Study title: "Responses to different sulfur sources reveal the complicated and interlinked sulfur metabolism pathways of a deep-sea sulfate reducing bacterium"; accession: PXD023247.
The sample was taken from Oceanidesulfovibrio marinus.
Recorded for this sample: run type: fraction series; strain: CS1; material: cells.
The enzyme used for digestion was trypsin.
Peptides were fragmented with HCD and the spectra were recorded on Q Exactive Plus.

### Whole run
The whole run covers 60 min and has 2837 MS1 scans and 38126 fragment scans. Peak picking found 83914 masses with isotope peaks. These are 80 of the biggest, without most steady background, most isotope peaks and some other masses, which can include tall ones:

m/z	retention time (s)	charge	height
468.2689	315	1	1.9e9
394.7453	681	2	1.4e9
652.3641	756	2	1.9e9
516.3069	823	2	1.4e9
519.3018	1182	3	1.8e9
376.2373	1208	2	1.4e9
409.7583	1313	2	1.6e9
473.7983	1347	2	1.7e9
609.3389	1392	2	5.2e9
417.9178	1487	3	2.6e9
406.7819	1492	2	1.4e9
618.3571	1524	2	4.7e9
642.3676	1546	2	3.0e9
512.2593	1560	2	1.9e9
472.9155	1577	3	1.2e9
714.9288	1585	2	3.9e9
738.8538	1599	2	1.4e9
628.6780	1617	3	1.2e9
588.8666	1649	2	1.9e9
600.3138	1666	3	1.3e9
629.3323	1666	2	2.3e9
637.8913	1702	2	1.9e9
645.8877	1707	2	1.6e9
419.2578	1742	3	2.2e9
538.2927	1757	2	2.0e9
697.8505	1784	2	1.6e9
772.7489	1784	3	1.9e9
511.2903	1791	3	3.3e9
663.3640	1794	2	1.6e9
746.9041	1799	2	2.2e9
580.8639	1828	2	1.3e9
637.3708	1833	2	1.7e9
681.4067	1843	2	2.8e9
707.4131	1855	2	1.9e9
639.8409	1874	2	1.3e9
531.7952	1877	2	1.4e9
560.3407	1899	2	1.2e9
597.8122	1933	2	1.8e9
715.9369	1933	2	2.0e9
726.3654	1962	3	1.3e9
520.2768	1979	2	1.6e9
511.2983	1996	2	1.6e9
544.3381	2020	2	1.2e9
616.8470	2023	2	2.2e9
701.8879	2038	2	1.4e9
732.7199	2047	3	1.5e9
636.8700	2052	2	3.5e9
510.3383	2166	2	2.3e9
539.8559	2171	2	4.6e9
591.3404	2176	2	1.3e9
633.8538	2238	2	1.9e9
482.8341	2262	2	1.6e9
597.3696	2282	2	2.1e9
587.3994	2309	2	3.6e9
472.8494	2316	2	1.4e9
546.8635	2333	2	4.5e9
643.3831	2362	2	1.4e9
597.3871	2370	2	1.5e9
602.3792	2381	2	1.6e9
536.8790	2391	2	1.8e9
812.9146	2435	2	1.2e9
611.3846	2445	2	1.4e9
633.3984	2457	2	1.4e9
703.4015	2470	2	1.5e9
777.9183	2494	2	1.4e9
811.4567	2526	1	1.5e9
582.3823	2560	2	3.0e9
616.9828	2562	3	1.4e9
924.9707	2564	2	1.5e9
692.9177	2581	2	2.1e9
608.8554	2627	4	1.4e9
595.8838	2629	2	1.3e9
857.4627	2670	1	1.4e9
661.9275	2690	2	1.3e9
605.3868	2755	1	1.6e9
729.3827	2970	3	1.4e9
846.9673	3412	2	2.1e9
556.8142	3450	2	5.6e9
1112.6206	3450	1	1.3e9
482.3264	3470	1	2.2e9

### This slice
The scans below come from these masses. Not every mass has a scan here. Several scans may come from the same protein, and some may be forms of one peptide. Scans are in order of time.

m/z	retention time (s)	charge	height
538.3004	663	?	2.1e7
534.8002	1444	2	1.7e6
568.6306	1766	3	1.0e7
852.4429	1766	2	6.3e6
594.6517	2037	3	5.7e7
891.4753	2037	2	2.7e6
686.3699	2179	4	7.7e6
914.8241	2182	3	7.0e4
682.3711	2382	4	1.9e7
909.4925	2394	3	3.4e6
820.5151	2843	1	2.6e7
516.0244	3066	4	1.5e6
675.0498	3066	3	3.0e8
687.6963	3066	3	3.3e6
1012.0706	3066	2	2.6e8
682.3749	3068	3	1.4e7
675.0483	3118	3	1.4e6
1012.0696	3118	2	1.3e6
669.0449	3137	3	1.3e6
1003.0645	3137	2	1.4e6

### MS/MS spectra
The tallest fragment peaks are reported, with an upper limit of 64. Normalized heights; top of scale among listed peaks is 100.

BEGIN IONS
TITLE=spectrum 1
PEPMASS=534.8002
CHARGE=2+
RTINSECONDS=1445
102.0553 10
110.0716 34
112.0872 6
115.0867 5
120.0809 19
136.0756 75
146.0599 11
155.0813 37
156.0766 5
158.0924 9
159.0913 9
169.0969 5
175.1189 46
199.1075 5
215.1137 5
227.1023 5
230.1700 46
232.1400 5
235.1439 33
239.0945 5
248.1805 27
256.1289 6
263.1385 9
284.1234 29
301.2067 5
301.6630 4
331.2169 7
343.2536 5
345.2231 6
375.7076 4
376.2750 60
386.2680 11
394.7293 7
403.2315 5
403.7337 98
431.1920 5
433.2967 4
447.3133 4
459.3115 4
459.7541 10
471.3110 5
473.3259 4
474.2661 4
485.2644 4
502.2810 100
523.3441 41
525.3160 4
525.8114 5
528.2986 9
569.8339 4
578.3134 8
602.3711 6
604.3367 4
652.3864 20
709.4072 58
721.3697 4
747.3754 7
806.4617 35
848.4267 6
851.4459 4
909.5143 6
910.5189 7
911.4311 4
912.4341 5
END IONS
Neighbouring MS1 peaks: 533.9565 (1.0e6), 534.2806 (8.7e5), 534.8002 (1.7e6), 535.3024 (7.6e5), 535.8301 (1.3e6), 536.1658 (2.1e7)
Fragment assignments: no assignments
Best hit: unidentified

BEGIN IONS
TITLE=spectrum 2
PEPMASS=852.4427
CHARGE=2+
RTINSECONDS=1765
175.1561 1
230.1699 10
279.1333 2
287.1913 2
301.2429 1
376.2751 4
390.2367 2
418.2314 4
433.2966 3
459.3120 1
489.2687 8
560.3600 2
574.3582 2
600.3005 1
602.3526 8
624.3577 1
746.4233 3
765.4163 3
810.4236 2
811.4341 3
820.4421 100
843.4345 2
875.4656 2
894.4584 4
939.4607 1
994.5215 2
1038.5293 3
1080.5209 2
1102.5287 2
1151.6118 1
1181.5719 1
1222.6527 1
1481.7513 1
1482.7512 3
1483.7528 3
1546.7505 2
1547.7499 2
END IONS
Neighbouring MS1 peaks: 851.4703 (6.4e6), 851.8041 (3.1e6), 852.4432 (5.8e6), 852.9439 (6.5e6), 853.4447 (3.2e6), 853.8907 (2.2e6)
Fragment assignments: {"230.1699": "whole tag", "287.1913": "b1", "376.2751": "y1", "390.2367": "a2", "418.2314": "b2", "459.3120": "y2-64", "489.2687": "b3", "560.3600": "y3-64", "574.3582": "a4", "602.3526": "b4", "624.3577": "y3", "746.4233": "y5-64", "765.4163": "b5", "810.4236": "y5", "820.4421": "parent-64^2", "843.4345": "parent-18^2", "875.4656": "y6-64", "894.4584": "b6", "939.4607": "y6", "1038.5293": "y7-64", "1080.5209": "b8", "1102.5287": "y7", "1151.6118": "y8-64", "1181.5719": "b9", "1222.6527": "y9-64"}
Best hit: [TMT6plex]-GMAIYEGETM[Oxidation]K[TMT6plex], 99%

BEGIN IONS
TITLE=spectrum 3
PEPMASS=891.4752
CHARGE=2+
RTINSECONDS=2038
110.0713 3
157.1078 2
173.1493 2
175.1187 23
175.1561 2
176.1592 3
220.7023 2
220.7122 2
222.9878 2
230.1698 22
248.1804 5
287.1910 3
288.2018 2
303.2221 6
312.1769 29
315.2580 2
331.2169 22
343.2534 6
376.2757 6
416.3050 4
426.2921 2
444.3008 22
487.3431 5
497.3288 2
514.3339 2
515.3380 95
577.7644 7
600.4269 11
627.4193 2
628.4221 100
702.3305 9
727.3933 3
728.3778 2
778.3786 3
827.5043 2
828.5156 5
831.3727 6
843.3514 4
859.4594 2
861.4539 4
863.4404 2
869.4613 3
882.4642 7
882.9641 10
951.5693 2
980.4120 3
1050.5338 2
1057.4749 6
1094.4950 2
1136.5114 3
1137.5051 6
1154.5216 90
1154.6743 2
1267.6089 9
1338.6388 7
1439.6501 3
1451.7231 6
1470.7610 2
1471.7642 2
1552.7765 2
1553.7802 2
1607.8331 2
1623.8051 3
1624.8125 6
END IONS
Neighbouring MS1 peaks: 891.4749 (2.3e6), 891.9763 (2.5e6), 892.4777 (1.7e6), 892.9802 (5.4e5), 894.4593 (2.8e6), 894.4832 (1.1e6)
Fragment assignments: {"110.0713": "immonium H", "157.1078": "y1-18", "175.1187": "y1", "230.1698": "whole tag", "303.2221": "a1", "312.1769": "y2", "331.2169": "b1", "416.3050": "a2", "426.2921": "b2-18", "444.3008": "b2", "487.3431": "a3", "497.3288": "b3-18", "515.3380": "b3", "577.7644": "y10^2", "600.4269": "a4", "628.4221": "b4", "702.3305": "y6", "831.3727": "y7", "882.4642": "parent-18^2", "882.9641": "parent-17^2", "951.5693": "b7", "1057.4749": "y9", "1136.5114": "y10-18", "1154.5216": "y10", "1267.6089": "y11", "1338.6388": "y12", "1451.7231": "y13", "1470.7610": "b12", "1471.7642": "b12 13C", "1607.8331": "b13"}
Best hit: [TMT6plex]-TLAIPPEEGFGEHR, 99%

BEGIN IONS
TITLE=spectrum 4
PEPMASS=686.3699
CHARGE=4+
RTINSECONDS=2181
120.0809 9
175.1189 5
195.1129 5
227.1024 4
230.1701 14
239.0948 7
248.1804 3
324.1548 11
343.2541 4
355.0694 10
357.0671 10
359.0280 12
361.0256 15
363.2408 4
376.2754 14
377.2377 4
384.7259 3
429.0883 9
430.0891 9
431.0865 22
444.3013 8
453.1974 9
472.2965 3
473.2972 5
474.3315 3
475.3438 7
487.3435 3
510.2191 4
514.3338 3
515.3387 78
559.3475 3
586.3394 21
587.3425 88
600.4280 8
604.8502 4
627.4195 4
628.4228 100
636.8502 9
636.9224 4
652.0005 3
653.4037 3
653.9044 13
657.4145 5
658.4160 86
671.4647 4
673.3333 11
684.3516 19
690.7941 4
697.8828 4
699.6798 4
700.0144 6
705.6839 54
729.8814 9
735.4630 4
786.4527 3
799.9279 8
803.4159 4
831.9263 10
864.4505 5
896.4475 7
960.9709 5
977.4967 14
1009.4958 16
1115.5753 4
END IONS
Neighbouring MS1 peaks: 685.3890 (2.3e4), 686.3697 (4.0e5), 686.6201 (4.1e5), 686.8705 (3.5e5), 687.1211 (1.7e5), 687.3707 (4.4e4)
Against scan 3, the neutral mass is about 960.51 Da heavier. Shared peaks include scan 3's b2, b3 and b4.
Fragment assignments: {"120.0809": "immonium F", "195.1129": "int PP", "227.1024": "int PE", "230.1701": "whole tag", "324.1548": "int PPE", "376.2754": "y1", "444.3013": "b2", "453.1974": "int PPEE", "475.3438": "y2", "487.3435": "a3", "510.2191": "int PPEEG", "515.3387": "b3", "600.4280": "a4", "604.8502": "y8-64^2", "628.4228": "b4", "636.8502": "y8^2", "671.4647": "y4-64", "673.3333": "y15^3", "697.8828": "y10-64^2", "705.6839": "y16^3", "729.8814": "y10^2", "735.4630": "y4", "799.9279": "y12-64^2", "803.4159": "y11^2", "831.9263": "y12^2", "864.4505": "y13-64^2", "896.4475": "y13^2", "960.9709": "y14^2", "977.4967": "y15-64^2", "1009.4958": "y15^2"}
Best hit: [TMT6plex]-TLAIPPEEGFGEHREDM[Oxidation]IVK[TMT6plex], 98%

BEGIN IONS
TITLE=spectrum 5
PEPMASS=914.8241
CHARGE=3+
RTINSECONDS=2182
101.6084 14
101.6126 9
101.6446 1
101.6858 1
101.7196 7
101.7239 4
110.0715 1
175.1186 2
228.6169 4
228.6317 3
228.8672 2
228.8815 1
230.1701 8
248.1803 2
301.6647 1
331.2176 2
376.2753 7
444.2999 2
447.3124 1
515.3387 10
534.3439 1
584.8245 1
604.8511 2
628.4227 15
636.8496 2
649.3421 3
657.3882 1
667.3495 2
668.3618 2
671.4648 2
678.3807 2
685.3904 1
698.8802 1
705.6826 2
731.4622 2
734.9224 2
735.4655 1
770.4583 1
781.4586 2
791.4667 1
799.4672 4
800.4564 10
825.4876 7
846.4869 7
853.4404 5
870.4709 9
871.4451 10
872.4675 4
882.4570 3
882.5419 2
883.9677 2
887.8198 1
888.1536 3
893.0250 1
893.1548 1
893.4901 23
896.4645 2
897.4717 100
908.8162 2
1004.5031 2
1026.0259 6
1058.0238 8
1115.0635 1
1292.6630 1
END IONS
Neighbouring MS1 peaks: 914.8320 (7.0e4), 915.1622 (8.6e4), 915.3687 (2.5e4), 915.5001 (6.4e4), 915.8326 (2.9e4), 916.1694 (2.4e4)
The same neutral mass as scan 4, at another charge and at about the same time. Recurring here: that scan's b2, b3, b4, y1, y4 and y8^2.
Fragment assignments: {"110.0715": "immonium H", "230.1701": "whole tag", "331.2176": "b1", "376.2753": "y1", "444.2999": "b2", "515.3387": "b3", "604.8511": "y8-64^2", "628.4227": "b4", "636.8496": "y8^2", "671.4648": "y4-64", "735.4655": "y4", "893.4901": "parent-64^3", "908.8162": "parent-18^3", "1004.5031": "b16^2", "1026.0259": "y16-64^2", "1058.0238": "y16^2"}
Best hit: [TMT6plex]-TLAIPPEEGFGEHREDM[Oxidation]IVK[TMT6plex], 90%

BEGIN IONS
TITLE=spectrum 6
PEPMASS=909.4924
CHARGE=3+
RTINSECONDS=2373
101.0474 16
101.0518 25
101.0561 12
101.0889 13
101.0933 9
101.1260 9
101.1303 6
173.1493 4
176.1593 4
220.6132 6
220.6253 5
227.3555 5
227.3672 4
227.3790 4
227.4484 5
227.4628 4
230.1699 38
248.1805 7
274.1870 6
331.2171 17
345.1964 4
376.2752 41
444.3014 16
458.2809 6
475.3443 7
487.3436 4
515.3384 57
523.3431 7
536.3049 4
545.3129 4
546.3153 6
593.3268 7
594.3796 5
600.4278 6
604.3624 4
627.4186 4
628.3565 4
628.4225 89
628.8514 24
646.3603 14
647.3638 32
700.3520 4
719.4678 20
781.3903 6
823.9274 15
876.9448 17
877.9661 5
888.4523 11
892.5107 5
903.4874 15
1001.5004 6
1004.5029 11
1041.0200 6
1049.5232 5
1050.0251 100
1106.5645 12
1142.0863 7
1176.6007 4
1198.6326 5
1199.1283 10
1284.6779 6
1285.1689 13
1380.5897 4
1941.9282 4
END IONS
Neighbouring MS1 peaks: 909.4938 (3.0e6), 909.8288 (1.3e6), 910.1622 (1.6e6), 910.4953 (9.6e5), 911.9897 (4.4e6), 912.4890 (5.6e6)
Relative to scan 5, this peptide measures about 16.00 Da lighter. Recurring here: that scan's b1, b2, b3, b4, b16^2 and y1. Moved by the same mass, divided by the ion's charge: scan 5's y4 to 719.4678, y8^2 to 628.8514, y16^2 to 1050.0251.
Fragment assignments: {"230.1699": "whole tag", "331.2171": "b1", "376.2752": "y1", "444.3014": "b2", "475.3443": "y2", "487.3436": "a3", "515.3384": "b3", "600.4278": "a4", "628.4225": "b4", "628.8514": "y8^2", "719.4678": "y4", "823.9274": "y12^2", "888.4523": "y13^2", "903.4874": "parent-18^3", "1001.5004": "y15^2", "1004.5029": "b16^2", "1041.0200": "y16-18^2", "1050.0251": "y16^2", "1106.5645": "y17^2", "1142.0863": "y18^2", "1198.6326": "y19^2", "1199.1283": "y19^2 13C"}
Best hit: [TMT6plex]-TLAIPPEEGFGEHREDMIVK[TMT6plex], 99%

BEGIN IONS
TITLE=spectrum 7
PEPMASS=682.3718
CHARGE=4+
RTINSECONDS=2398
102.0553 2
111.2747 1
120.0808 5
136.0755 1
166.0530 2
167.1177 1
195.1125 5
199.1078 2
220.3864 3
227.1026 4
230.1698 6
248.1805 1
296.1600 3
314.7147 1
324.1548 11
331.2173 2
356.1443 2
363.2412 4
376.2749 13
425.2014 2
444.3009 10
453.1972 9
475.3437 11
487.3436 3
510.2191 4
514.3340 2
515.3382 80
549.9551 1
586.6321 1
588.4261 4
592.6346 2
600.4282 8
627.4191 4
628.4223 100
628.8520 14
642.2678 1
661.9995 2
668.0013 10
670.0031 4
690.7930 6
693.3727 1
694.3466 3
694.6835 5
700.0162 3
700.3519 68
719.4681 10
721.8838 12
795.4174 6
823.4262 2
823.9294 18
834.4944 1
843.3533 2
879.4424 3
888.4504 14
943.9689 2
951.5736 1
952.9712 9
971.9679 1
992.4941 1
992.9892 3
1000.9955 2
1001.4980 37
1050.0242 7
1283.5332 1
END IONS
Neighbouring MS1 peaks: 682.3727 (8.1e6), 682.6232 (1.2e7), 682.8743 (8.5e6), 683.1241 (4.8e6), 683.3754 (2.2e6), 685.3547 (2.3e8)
Same neutral mass as scan 6, at another charge and at about the same time. Recurring here: that scan's y1, y2, y4, y8^2, y12^2, y13^2, y15^2 and y16^2.
Fragment assignments: {"102.0553": "immonium E", "120.0808": "immonium F", "167.1177": "int PP-28", "195.1125": "int PP", "199.1078": "int PE-28", "227.1026": "int PE", "230.1698": "whole tag", "324.1548": "int PPE", "331.2173": "b1", "356.1443": "int PEE", "376.2749": "y1", "444.3009": "b2", "453.1972": "int PPEE", "475.3437": "y2", "487.3436": "a3", "510.2191": "int PPEEG", "515.3382": "b3", "588.4261": "y3", "592.6346": "y13^3", "600.4282": "a4", "628.4223": "b4", "628.8520": "y8^2", "668.0013": "y15^3", "670.0031": "b16^3", "693.3727": "y9^2", "700.3519": "y16^3", "719.4681": "y4", "721.8838": "y10^2", "795.4174": "y11^2", "823.9294": "y12^2", "834.4944": "y5", "879.4424": "y13-18^2", "888.4504": "y13^2", "943.9689": "y14-18^2", "951.5736": "b7", "952.9712": "y14^2", "992.4941": "y15-18^2", "992.9892": "y15-17^2", "1001.4980": "y15^2", "1050.0242": "y16^2"}
Best hit: [TMT6plex]-TLAIPPEEGFGEHREDMIVK[TMT6plex], 99%

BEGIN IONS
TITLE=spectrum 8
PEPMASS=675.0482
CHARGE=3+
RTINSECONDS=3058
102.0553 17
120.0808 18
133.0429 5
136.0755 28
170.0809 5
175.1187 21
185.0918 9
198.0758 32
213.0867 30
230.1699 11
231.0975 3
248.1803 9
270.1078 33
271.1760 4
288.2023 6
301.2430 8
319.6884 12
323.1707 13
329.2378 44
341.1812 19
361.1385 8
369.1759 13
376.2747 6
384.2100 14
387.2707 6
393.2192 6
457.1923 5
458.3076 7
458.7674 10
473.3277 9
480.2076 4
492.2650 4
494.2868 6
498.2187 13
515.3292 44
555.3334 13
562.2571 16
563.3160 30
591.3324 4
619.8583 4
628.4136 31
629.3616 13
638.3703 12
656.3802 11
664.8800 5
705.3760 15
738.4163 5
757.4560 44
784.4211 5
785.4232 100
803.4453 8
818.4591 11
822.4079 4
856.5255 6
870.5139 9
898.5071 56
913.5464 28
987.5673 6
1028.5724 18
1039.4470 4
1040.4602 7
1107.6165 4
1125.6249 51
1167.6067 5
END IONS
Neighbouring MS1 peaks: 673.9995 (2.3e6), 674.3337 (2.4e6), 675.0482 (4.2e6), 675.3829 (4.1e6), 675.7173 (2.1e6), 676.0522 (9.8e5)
Fragment assignments: {"102.0553": "immonium E", "175.1187": "y1", "185.0918": "int PD-28", "213.0867": "int PD", "230.1699": "whole tag", "231.0975": "int ET", "270.1078": "int PDG", "271.1760": "y2-17", "288.2023": "y2", "301.2430": "a1", "329.2378": "b1", "369.1759": "int PDGV", "387.2707": "y3", "457.1923": "int PETE", "458.3076": "y4", "498.2187": "int PDGVE", "515.3292": "y5", "555.3334": "b3", "563.3160": "y11^2", "619.8583": "y12^2", "628.4136": "y6", "638.3703": "b4-18", "656.3802": "b4", "757.4560": "y7", "785.4232": "b5", "856.5255": "y8", "870.5139": "a6", "898.5071": "b6", "913.5464": "y9", "1028.5724": "y10", "1107.6165": "y11-18", "1125.6249": "y11", "1167.6067": "b9"}
Best hit: [TMT6plex]-VPETELPDGVEIGAVLR, 99%

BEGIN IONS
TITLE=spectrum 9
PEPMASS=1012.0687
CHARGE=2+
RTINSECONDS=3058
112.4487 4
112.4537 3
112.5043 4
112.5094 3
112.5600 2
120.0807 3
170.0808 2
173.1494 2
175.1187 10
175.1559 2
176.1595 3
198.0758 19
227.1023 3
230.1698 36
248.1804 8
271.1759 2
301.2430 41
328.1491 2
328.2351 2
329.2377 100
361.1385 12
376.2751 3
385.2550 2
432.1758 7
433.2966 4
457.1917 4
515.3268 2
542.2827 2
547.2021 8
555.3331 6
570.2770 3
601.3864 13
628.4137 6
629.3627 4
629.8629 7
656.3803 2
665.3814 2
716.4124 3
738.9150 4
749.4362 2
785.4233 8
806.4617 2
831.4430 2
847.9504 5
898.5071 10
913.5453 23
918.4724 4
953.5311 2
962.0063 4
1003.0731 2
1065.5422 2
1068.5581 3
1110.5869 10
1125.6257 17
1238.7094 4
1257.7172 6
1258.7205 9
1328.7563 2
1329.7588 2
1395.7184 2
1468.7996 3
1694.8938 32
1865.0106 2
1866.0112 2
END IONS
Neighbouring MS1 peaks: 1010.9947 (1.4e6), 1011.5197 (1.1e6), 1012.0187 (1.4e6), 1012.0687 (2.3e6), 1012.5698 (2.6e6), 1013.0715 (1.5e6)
The same neutral mass as scan 8, at another charge and at about the same time. The peaks in common include that scan's b4, b5, b6, y1, y5, y6, y9 and y11.
Fragment assignments: {"175.1187": "y1", "227.1023": "int PE", "230.1698": "whole tag", "271.1759": "y2-17", "301.2430": "a1", "328.1491": "int PET", "329.2377": "b1", "457.1917": "int PETE", "515.3268": "y5", "555.3331": "b3", "570.2770": "int PETEL", "628.4137": "y6", "656.3803": "b4", "785.4233": "b5", "847.9504": "y16^2", "898.5071": "b6", "913.5453": "y9", "1110.5869": "b8", "1125.6257": "y11", "1238.7094": "y12", "1395.7184": "b11", "1468.7996": "y14", "1694.8938": "y16"}
Best hit: [TMT6plex]-VPETELPDGVEIGAVLR, 99%

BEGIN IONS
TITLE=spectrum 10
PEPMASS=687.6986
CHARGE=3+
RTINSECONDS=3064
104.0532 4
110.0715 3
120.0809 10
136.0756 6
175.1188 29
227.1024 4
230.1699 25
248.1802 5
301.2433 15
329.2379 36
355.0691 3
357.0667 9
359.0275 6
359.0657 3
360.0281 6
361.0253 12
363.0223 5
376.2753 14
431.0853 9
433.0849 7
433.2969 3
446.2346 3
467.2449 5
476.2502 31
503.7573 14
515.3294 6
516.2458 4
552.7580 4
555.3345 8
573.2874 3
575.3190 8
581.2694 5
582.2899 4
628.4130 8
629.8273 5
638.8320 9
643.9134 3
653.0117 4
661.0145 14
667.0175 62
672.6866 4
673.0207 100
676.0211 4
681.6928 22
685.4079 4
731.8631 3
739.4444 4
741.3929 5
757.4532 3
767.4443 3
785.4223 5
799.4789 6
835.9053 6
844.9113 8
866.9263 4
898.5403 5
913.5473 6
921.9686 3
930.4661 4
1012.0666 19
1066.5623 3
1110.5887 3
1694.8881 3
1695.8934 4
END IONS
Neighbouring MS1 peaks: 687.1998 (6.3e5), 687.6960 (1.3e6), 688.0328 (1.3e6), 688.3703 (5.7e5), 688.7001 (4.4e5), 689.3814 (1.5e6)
Compared with scan 9, this peptide measures about 37.95 Da heavier. The peaks in common include scan 9's b1, b3, b5, y1, y5, y6 and y9. Shifted by that mass, divided by the ion's charge: scan 9's y16^2 to 866.9263.
Fragment assignments: {"175.1188": "y1", "230.1699": "whole tag", "301.2433": "a1", "329.2379": "b1", "515.3294": "y5", "555.3345": "b3", "573.2874": "y11-18^2", "582.2899": "y11^2", "628.4130": "y6", "629.8273": "y12-18^2", "638.8320": "y12^2", "681.6928": "parent-18^3", "739.4444": "y7-18", "757.4532": "y7", "785.4223": "b5", "866.9263": "y16^2", "913.5473": "y9"}
Best hit: [TMT6plex]-VPETELPDGVEIGAVLR, carrying a calcium ion in place of two protons (+37.947 Da) at an undetermined site, 90%

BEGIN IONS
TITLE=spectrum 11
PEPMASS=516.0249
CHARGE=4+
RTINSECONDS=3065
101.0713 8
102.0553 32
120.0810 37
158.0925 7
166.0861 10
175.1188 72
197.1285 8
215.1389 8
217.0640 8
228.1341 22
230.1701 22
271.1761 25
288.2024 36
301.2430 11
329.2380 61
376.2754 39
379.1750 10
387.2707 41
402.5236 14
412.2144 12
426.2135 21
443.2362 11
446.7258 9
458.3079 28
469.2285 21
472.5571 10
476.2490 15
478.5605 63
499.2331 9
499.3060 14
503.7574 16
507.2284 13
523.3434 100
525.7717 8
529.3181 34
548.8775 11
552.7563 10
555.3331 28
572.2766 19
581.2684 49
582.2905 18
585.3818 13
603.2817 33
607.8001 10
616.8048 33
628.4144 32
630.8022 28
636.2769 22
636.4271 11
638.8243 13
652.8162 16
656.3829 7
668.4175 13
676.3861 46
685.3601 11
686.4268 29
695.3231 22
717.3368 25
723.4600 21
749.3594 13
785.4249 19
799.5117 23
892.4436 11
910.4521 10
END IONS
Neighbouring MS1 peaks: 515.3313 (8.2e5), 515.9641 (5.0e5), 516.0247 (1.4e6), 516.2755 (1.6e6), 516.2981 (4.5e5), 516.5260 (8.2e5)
The same neutral mass as scan 10, at another charge and at about the same time. Shared peaks include scan 10's b1, b3, b5, y1, y6 and y11^2.
Fragment assignments: {"102.0553": "immonium E", "158.0925": "y1-17", "175.1188": "y1", "228.1341": "int GAV", "230.1701": "whole tag", "271.1761": "y2-17", "288.2024": "y2", "301.2430": "a1", "329.2380": "b1", "387.2707": "y3", "458.3079": "y4", "555.3331": "b3", "582.2905": "y11^2", "628.4144": "y6", "656.3829": "b4", "785.4249": "b5"}
Best hit: [TMT6plex]-VPETELPDGVEIGAVLR with a calcium ion in place of two protons (+37.947 Da) (unlocalised), 90%

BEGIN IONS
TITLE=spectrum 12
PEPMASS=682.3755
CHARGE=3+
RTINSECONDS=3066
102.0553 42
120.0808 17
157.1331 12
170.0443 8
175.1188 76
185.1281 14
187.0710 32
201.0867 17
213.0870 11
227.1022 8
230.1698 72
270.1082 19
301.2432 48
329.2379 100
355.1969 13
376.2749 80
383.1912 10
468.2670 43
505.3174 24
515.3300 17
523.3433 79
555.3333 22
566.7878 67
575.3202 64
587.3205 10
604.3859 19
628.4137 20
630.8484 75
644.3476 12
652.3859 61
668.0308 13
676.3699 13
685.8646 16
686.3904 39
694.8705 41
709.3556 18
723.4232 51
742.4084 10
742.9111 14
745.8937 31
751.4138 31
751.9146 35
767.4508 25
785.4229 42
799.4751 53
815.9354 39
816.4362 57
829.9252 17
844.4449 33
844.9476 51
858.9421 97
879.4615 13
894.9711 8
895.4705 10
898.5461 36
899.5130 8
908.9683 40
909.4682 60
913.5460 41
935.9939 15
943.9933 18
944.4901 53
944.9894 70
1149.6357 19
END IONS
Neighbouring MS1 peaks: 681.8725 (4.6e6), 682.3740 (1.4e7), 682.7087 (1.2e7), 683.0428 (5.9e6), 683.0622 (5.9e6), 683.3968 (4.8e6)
Fragment assignments: {"102.0553": "immonium E", "175.1188": "y1", "230.1698": "whole tag", "301.2432": "a1", "329.2379": "b1", "515.3300": "y5", "555.3333": "b3", "628.4137": "y6", "630.8484": "y12^2", "676.3699": "parent-18^3", "745.8937": "y14^2", "785.4229": "b5", "858.9421": "y16^2", "913.5460": "y9"}
Best hit: [TMT6plex]-VPETELPDGVEIGAVLR with a sodium ion in place of a proton (+21.982 Da) (unlocalised), 40%; another sequence or form, 60%

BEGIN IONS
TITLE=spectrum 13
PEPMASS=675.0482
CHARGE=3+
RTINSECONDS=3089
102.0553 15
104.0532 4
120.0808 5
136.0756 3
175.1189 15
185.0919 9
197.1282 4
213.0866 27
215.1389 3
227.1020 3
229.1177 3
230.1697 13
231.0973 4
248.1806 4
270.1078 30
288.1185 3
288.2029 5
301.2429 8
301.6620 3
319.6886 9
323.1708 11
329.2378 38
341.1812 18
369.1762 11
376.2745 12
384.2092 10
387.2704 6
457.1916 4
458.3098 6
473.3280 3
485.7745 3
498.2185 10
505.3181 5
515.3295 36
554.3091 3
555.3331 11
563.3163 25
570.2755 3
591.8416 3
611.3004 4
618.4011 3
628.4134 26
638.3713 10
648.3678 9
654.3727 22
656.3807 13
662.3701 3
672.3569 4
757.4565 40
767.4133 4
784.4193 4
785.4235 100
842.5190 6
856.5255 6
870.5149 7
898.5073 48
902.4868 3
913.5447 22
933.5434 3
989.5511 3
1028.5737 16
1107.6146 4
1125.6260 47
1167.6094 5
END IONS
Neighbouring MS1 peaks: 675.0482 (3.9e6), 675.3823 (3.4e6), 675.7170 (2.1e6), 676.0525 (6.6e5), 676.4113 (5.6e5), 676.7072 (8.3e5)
The same precursor as scan 8. Recurring here: that scan's y5, y6, y7, y8, y9, y10, y11 and y11^2.
Fragment assignments: {"102.0553": "immonium E", "175.1189": "y1", "185.0919": "int PD-28", "213.0866": "int PD", "227.1020": "int PE", "229.1177": "int VE", "230.1697": "whole tag", "231.0973": "int ET", "270.1078": "int PDG", "288.2029": "y2", "301.2429": "a1", "329.2378": "b1", "369.1762": "int PDGV", "387.2704": "y3", "457.1916": "int PETE", "458.3098": "y4", "498.2185": "int PDGVE", "515.3295": "y5", "554.3091": "y11-18^2", "555.3331": "b3", "563.3163": "y11^2", "570.2755": "int PETEL", "611.3004": "int PDGVEI", "628.4134": "y6", "638.3713": "b4-18", "656.3807": "b4", "757.4565": "y7", "767.4133": "b5-18", "785.4235": "b5", "856.5255": "y8", "870.5149": "a6", "898.5073": "b6", "913.5447": "y9", "1028.5737": "y10", "1107.6146": "y11-18", "1125.6260": "y11", "1167.6094": "b9"}
Best hit: [TMT6plex]-VPETELPDGVEIGAVLR, 99%

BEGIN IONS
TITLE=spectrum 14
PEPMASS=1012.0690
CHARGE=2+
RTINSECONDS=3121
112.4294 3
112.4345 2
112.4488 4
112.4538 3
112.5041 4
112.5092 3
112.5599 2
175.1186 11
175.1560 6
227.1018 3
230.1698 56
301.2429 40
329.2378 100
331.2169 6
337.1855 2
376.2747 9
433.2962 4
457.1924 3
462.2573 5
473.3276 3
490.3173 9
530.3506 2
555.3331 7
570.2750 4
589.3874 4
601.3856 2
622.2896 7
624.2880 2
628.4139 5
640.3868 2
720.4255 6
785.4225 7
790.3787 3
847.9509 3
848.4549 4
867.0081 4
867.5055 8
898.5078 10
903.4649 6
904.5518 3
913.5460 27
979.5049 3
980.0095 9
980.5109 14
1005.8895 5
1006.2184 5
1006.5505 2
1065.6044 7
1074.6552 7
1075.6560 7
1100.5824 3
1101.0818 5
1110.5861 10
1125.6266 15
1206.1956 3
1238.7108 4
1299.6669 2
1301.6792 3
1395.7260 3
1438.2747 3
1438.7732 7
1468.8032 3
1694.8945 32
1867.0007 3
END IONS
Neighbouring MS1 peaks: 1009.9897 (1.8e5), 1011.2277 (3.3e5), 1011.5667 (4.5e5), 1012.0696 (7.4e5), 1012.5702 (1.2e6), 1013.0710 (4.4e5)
Same precursor as scan 9. Shared peaks include scan 9's y1, y6, y9, y11, y12, y14, y16 and y16^2.
Fragment assignments: {"175.1186": "y1", "227.1018": "int PE", "230.1698": "whole tag", "301.2429": "a1", "329.2378": "b1", "457.1924": "int PETE", "555.3331": "b3", "570.2750": "int PETEL", "628.4139": "y6", "785.4225": "b5", "847.9509": "y16^2", "848.4549": "y16^2 13C", "898.5078": "b6", "913.5460": "y9", "1110.5861": "b8", "1125.6266": "y11", "1238.7108": "y12", "1395.7260": "b11", "1468.8032": "y14", "1694.8945": "y16"}
Best hit: [TMT6plex]-VPETELPDGVEIGAVLR, 90%

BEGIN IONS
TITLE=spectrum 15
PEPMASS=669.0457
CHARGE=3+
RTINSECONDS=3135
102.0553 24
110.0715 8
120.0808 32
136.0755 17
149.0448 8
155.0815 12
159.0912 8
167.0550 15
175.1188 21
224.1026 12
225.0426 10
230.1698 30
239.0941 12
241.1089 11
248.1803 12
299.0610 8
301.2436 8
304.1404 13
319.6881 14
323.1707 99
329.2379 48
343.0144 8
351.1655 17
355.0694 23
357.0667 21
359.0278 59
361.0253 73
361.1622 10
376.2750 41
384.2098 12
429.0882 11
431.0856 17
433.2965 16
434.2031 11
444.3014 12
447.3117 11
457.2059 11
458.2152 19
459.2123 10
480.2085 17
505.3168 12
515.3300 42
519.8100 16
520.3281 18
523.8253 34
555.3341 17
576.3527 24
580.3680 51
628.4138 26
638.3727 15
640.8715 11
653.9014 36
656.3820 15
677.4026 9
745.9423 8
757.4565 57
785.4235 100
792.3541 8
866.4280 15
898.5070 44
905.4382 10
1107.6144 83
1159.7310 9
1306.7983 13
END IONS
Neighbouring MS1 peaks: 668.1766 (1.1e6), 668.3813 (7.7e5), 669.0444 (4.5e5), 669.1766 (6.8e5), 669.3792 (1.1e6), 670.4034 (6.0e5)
Relative to scan 8, this peptide measures about 18.01 Da lighter. Recurring here: that scan's b3, b4, b5, b6, y1, y5, y6 and y7. Moved by the same mass: that scan's y11 to 1107.6144.
Fragment assignments: {"102.0553": "immonium E", "175.1188": "y1", "230.1698": "whole tag", "301.2436": "a1", "329.2379": "b1", "351.1655": "int PD[Dehydrated]GV", "480.2085": "int PD[Dehydrated]GVE", "515.3300": "y5", "555.3341": "b3", "628.4138": "y6", "638.3727": "b4-18", "656.3820": "b4", "757.4565": "y7", "785.4235": "b5", "898.5070": "b6", "1107.6144": "y11"}
Best hit: [TMT6plex]-VPETELPD[Dehydrated]GVEIGAVLR, 85%; another sequence or form, 15%

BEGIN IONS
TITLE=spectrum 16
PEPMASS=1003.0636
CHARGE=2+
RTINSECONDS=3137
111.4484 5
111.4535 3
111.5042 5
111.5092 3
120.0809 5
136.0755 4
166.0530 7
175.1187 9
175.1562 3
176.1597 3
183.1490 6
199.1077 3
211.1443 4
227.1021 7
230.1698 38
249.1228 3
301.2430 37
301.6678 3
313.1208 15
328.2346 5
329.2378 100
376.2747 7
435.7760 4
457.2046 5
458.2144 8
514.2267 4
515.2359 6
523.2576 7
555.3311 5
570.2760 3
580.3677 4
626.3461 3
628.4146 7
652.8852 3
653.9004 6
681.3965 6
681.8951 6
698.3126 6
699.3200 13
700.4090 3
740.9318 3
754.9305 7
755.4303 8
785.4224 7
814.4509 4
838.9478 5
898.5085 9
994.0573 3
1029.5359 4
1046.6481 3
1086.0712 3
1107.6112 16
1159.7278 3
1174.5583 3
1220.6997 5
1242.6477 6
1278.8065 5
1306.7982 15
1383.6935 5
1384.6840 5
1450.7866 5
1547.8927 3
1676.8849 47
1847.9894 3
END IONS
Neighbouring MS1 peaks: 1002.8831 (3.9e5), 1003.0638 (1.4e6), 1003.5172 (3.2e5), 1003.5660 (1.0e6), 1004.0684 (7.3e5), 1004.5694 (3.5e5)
Fragment assignments: {"175.1187": "y1", "183.1490": "int LP-28", "199.1077": "int PE-28", "211.1443": "int LP", "227.1021": "int PE", "230.1698": "whole tag", "301.2430": "a1", "329.2378": "b1", "555.3311": "b3", "570.2760": "int PETEL", "628.4146": "y6", "785.4224": "b5", "838.9478": "y16^2", "898.5085": "b6", "994.0573": "parent-18^2", "1107.6112": "y11", "1220.6997": "y12", "1450.7866": "y14", "1676.8849": "y16"}
Best hit: [TMT6plex]-VPETELPD[Dehydrated]GVEIGAVLR, 25%; [TMT6plex]-VPETELPDGVE[Dehydrated]IGAVLR, 15%; another sequence or form, 60%

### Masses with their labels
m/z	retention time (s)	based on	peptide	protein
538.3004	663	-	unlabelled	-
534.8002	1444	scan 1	unlabelled	-
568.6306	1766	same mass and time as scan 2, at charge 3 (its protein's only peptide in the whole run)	[TMT6plex]-GMAIYEGETM[Oxidation]K[TMT6plex]	DUF3617 family protein (A0A6P1ZIF0) (rests on one peptide)
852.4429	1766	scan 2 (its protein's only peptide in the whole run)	[TMT6plex]-GMAIYEGETM[Oxidation]K[TMT6plex]	DUF3617 family protein (A0A6P1ZIF0) (rests on one peptide)
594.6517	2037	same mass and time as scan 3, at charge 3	[TMT6plex]-TLAIPPEEGFGEHR	Peptidyl-prolyl cis-trans isomerase (A0A6P1ZF70)
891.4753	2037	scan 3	[TMT6plex]-TLAIPPEEGFGEHR	Peptidyl-prolyl cis-trans isomerase (A0A6P1ZF70)
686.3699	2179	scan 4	[TMT6plex]-TLAIPPEEGFGEHREDM[Oxidation]IVK[TMT6plex]	Peptidyl-prolyl cis-trans isomerase (A0A6P1ZF70)
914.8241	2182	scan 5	[TMT6plex]-TLAIPPEEGFGEHREDM[Oxidation]IVK[TMT6plex]	Peptidyl-prolyl cis-trans isomerase (A0A6P1ZF70)
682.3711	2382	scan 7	[TMT6plex]-TLAIPPEEGFGEHREDMIVK[TMT6plex]	Peptidyl-prolyl cis-trans isomerase (A0A6P1ZF70)
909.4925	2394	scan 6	[TMT6plex]-TLAIPPEEGFGEHREDMIVK[TMT6plex]	Peptidyl-prolyl cis-trans isomerase (A0A6P1ZF70)
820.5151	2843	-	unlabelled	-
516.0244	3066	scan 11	[TMT6plex]-VPETELPDGVEIGAVLR + a calcium ion in place of two protons (+37.947 Da) (site open)	Peptidyl-prolyl cis-trans isomerase (A0A6P1ZF70)
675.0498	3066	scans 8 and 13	[TMT6plex]-VPETELPDGVEIGAVLR	Peptidyl-prolyl cis-trans isomerase (A0A6P1ZF70)
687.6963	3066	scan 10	[TMT6plex]-VPETELPDGVEIGAVLR, carrying a calcium ion in place of two protons (+37.947 Da) at an undetermined site	Peptidyl-prolyl cis-trans isomerase (A0A6P1ZF70)
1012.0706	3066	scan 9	[TMT6plex]-VPETELPDGVEIGAVLR	Peptidyl-prolyl cis-trans isomerase (A0A6P1ZF70)
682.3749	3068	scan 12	[TMT6plex]-VPETELPDGVEIGAVLR plus a sodium ion in place of a proton (+21.982 Da), site not determined (only a guess)	Peptidyl-prolyl cis-trans isomerase (A0A6P1ZF70), if the peptide is right
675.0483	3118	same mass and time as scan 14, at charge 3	[TMT6plex]-VPETELPDGVEIGAVLR	Peptidyl-prolyl cis-trans isomerase (A0A6P1ZF70)
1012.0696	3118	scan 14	[TMT6plex]-VPETELPDGVEIGAVLR	Peptidyl-prolyl cis-trans isomerase (A0A6P1ZF70)
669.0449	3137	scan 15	[TMT6plex]-VPETELPD[Dehydrated]GVEIGAVLR	Peptidyl-prolyl cis-trans isomerase (A0A6P1ZF70)
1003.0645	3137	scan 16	[TMT6plex]-VPETELPD[Dehydrated]GVEIGAVLR (only a guess)	Peptidyl-prolyl cis-trans isomerase (A0A6P1ZF70), if the peptide is right

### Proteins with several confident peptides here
- Scans 3, 4, 5, 6, 7, 8, 9, 10, 11, 13, 14 and 15: 3 peptides of Peptidyl-prolyl cis-trans isomerase (DQK91_18360, A0A6P1ZF70). These scans cover residues 60-96 of its 140 residues. Scans 12 and 16 may belong here too.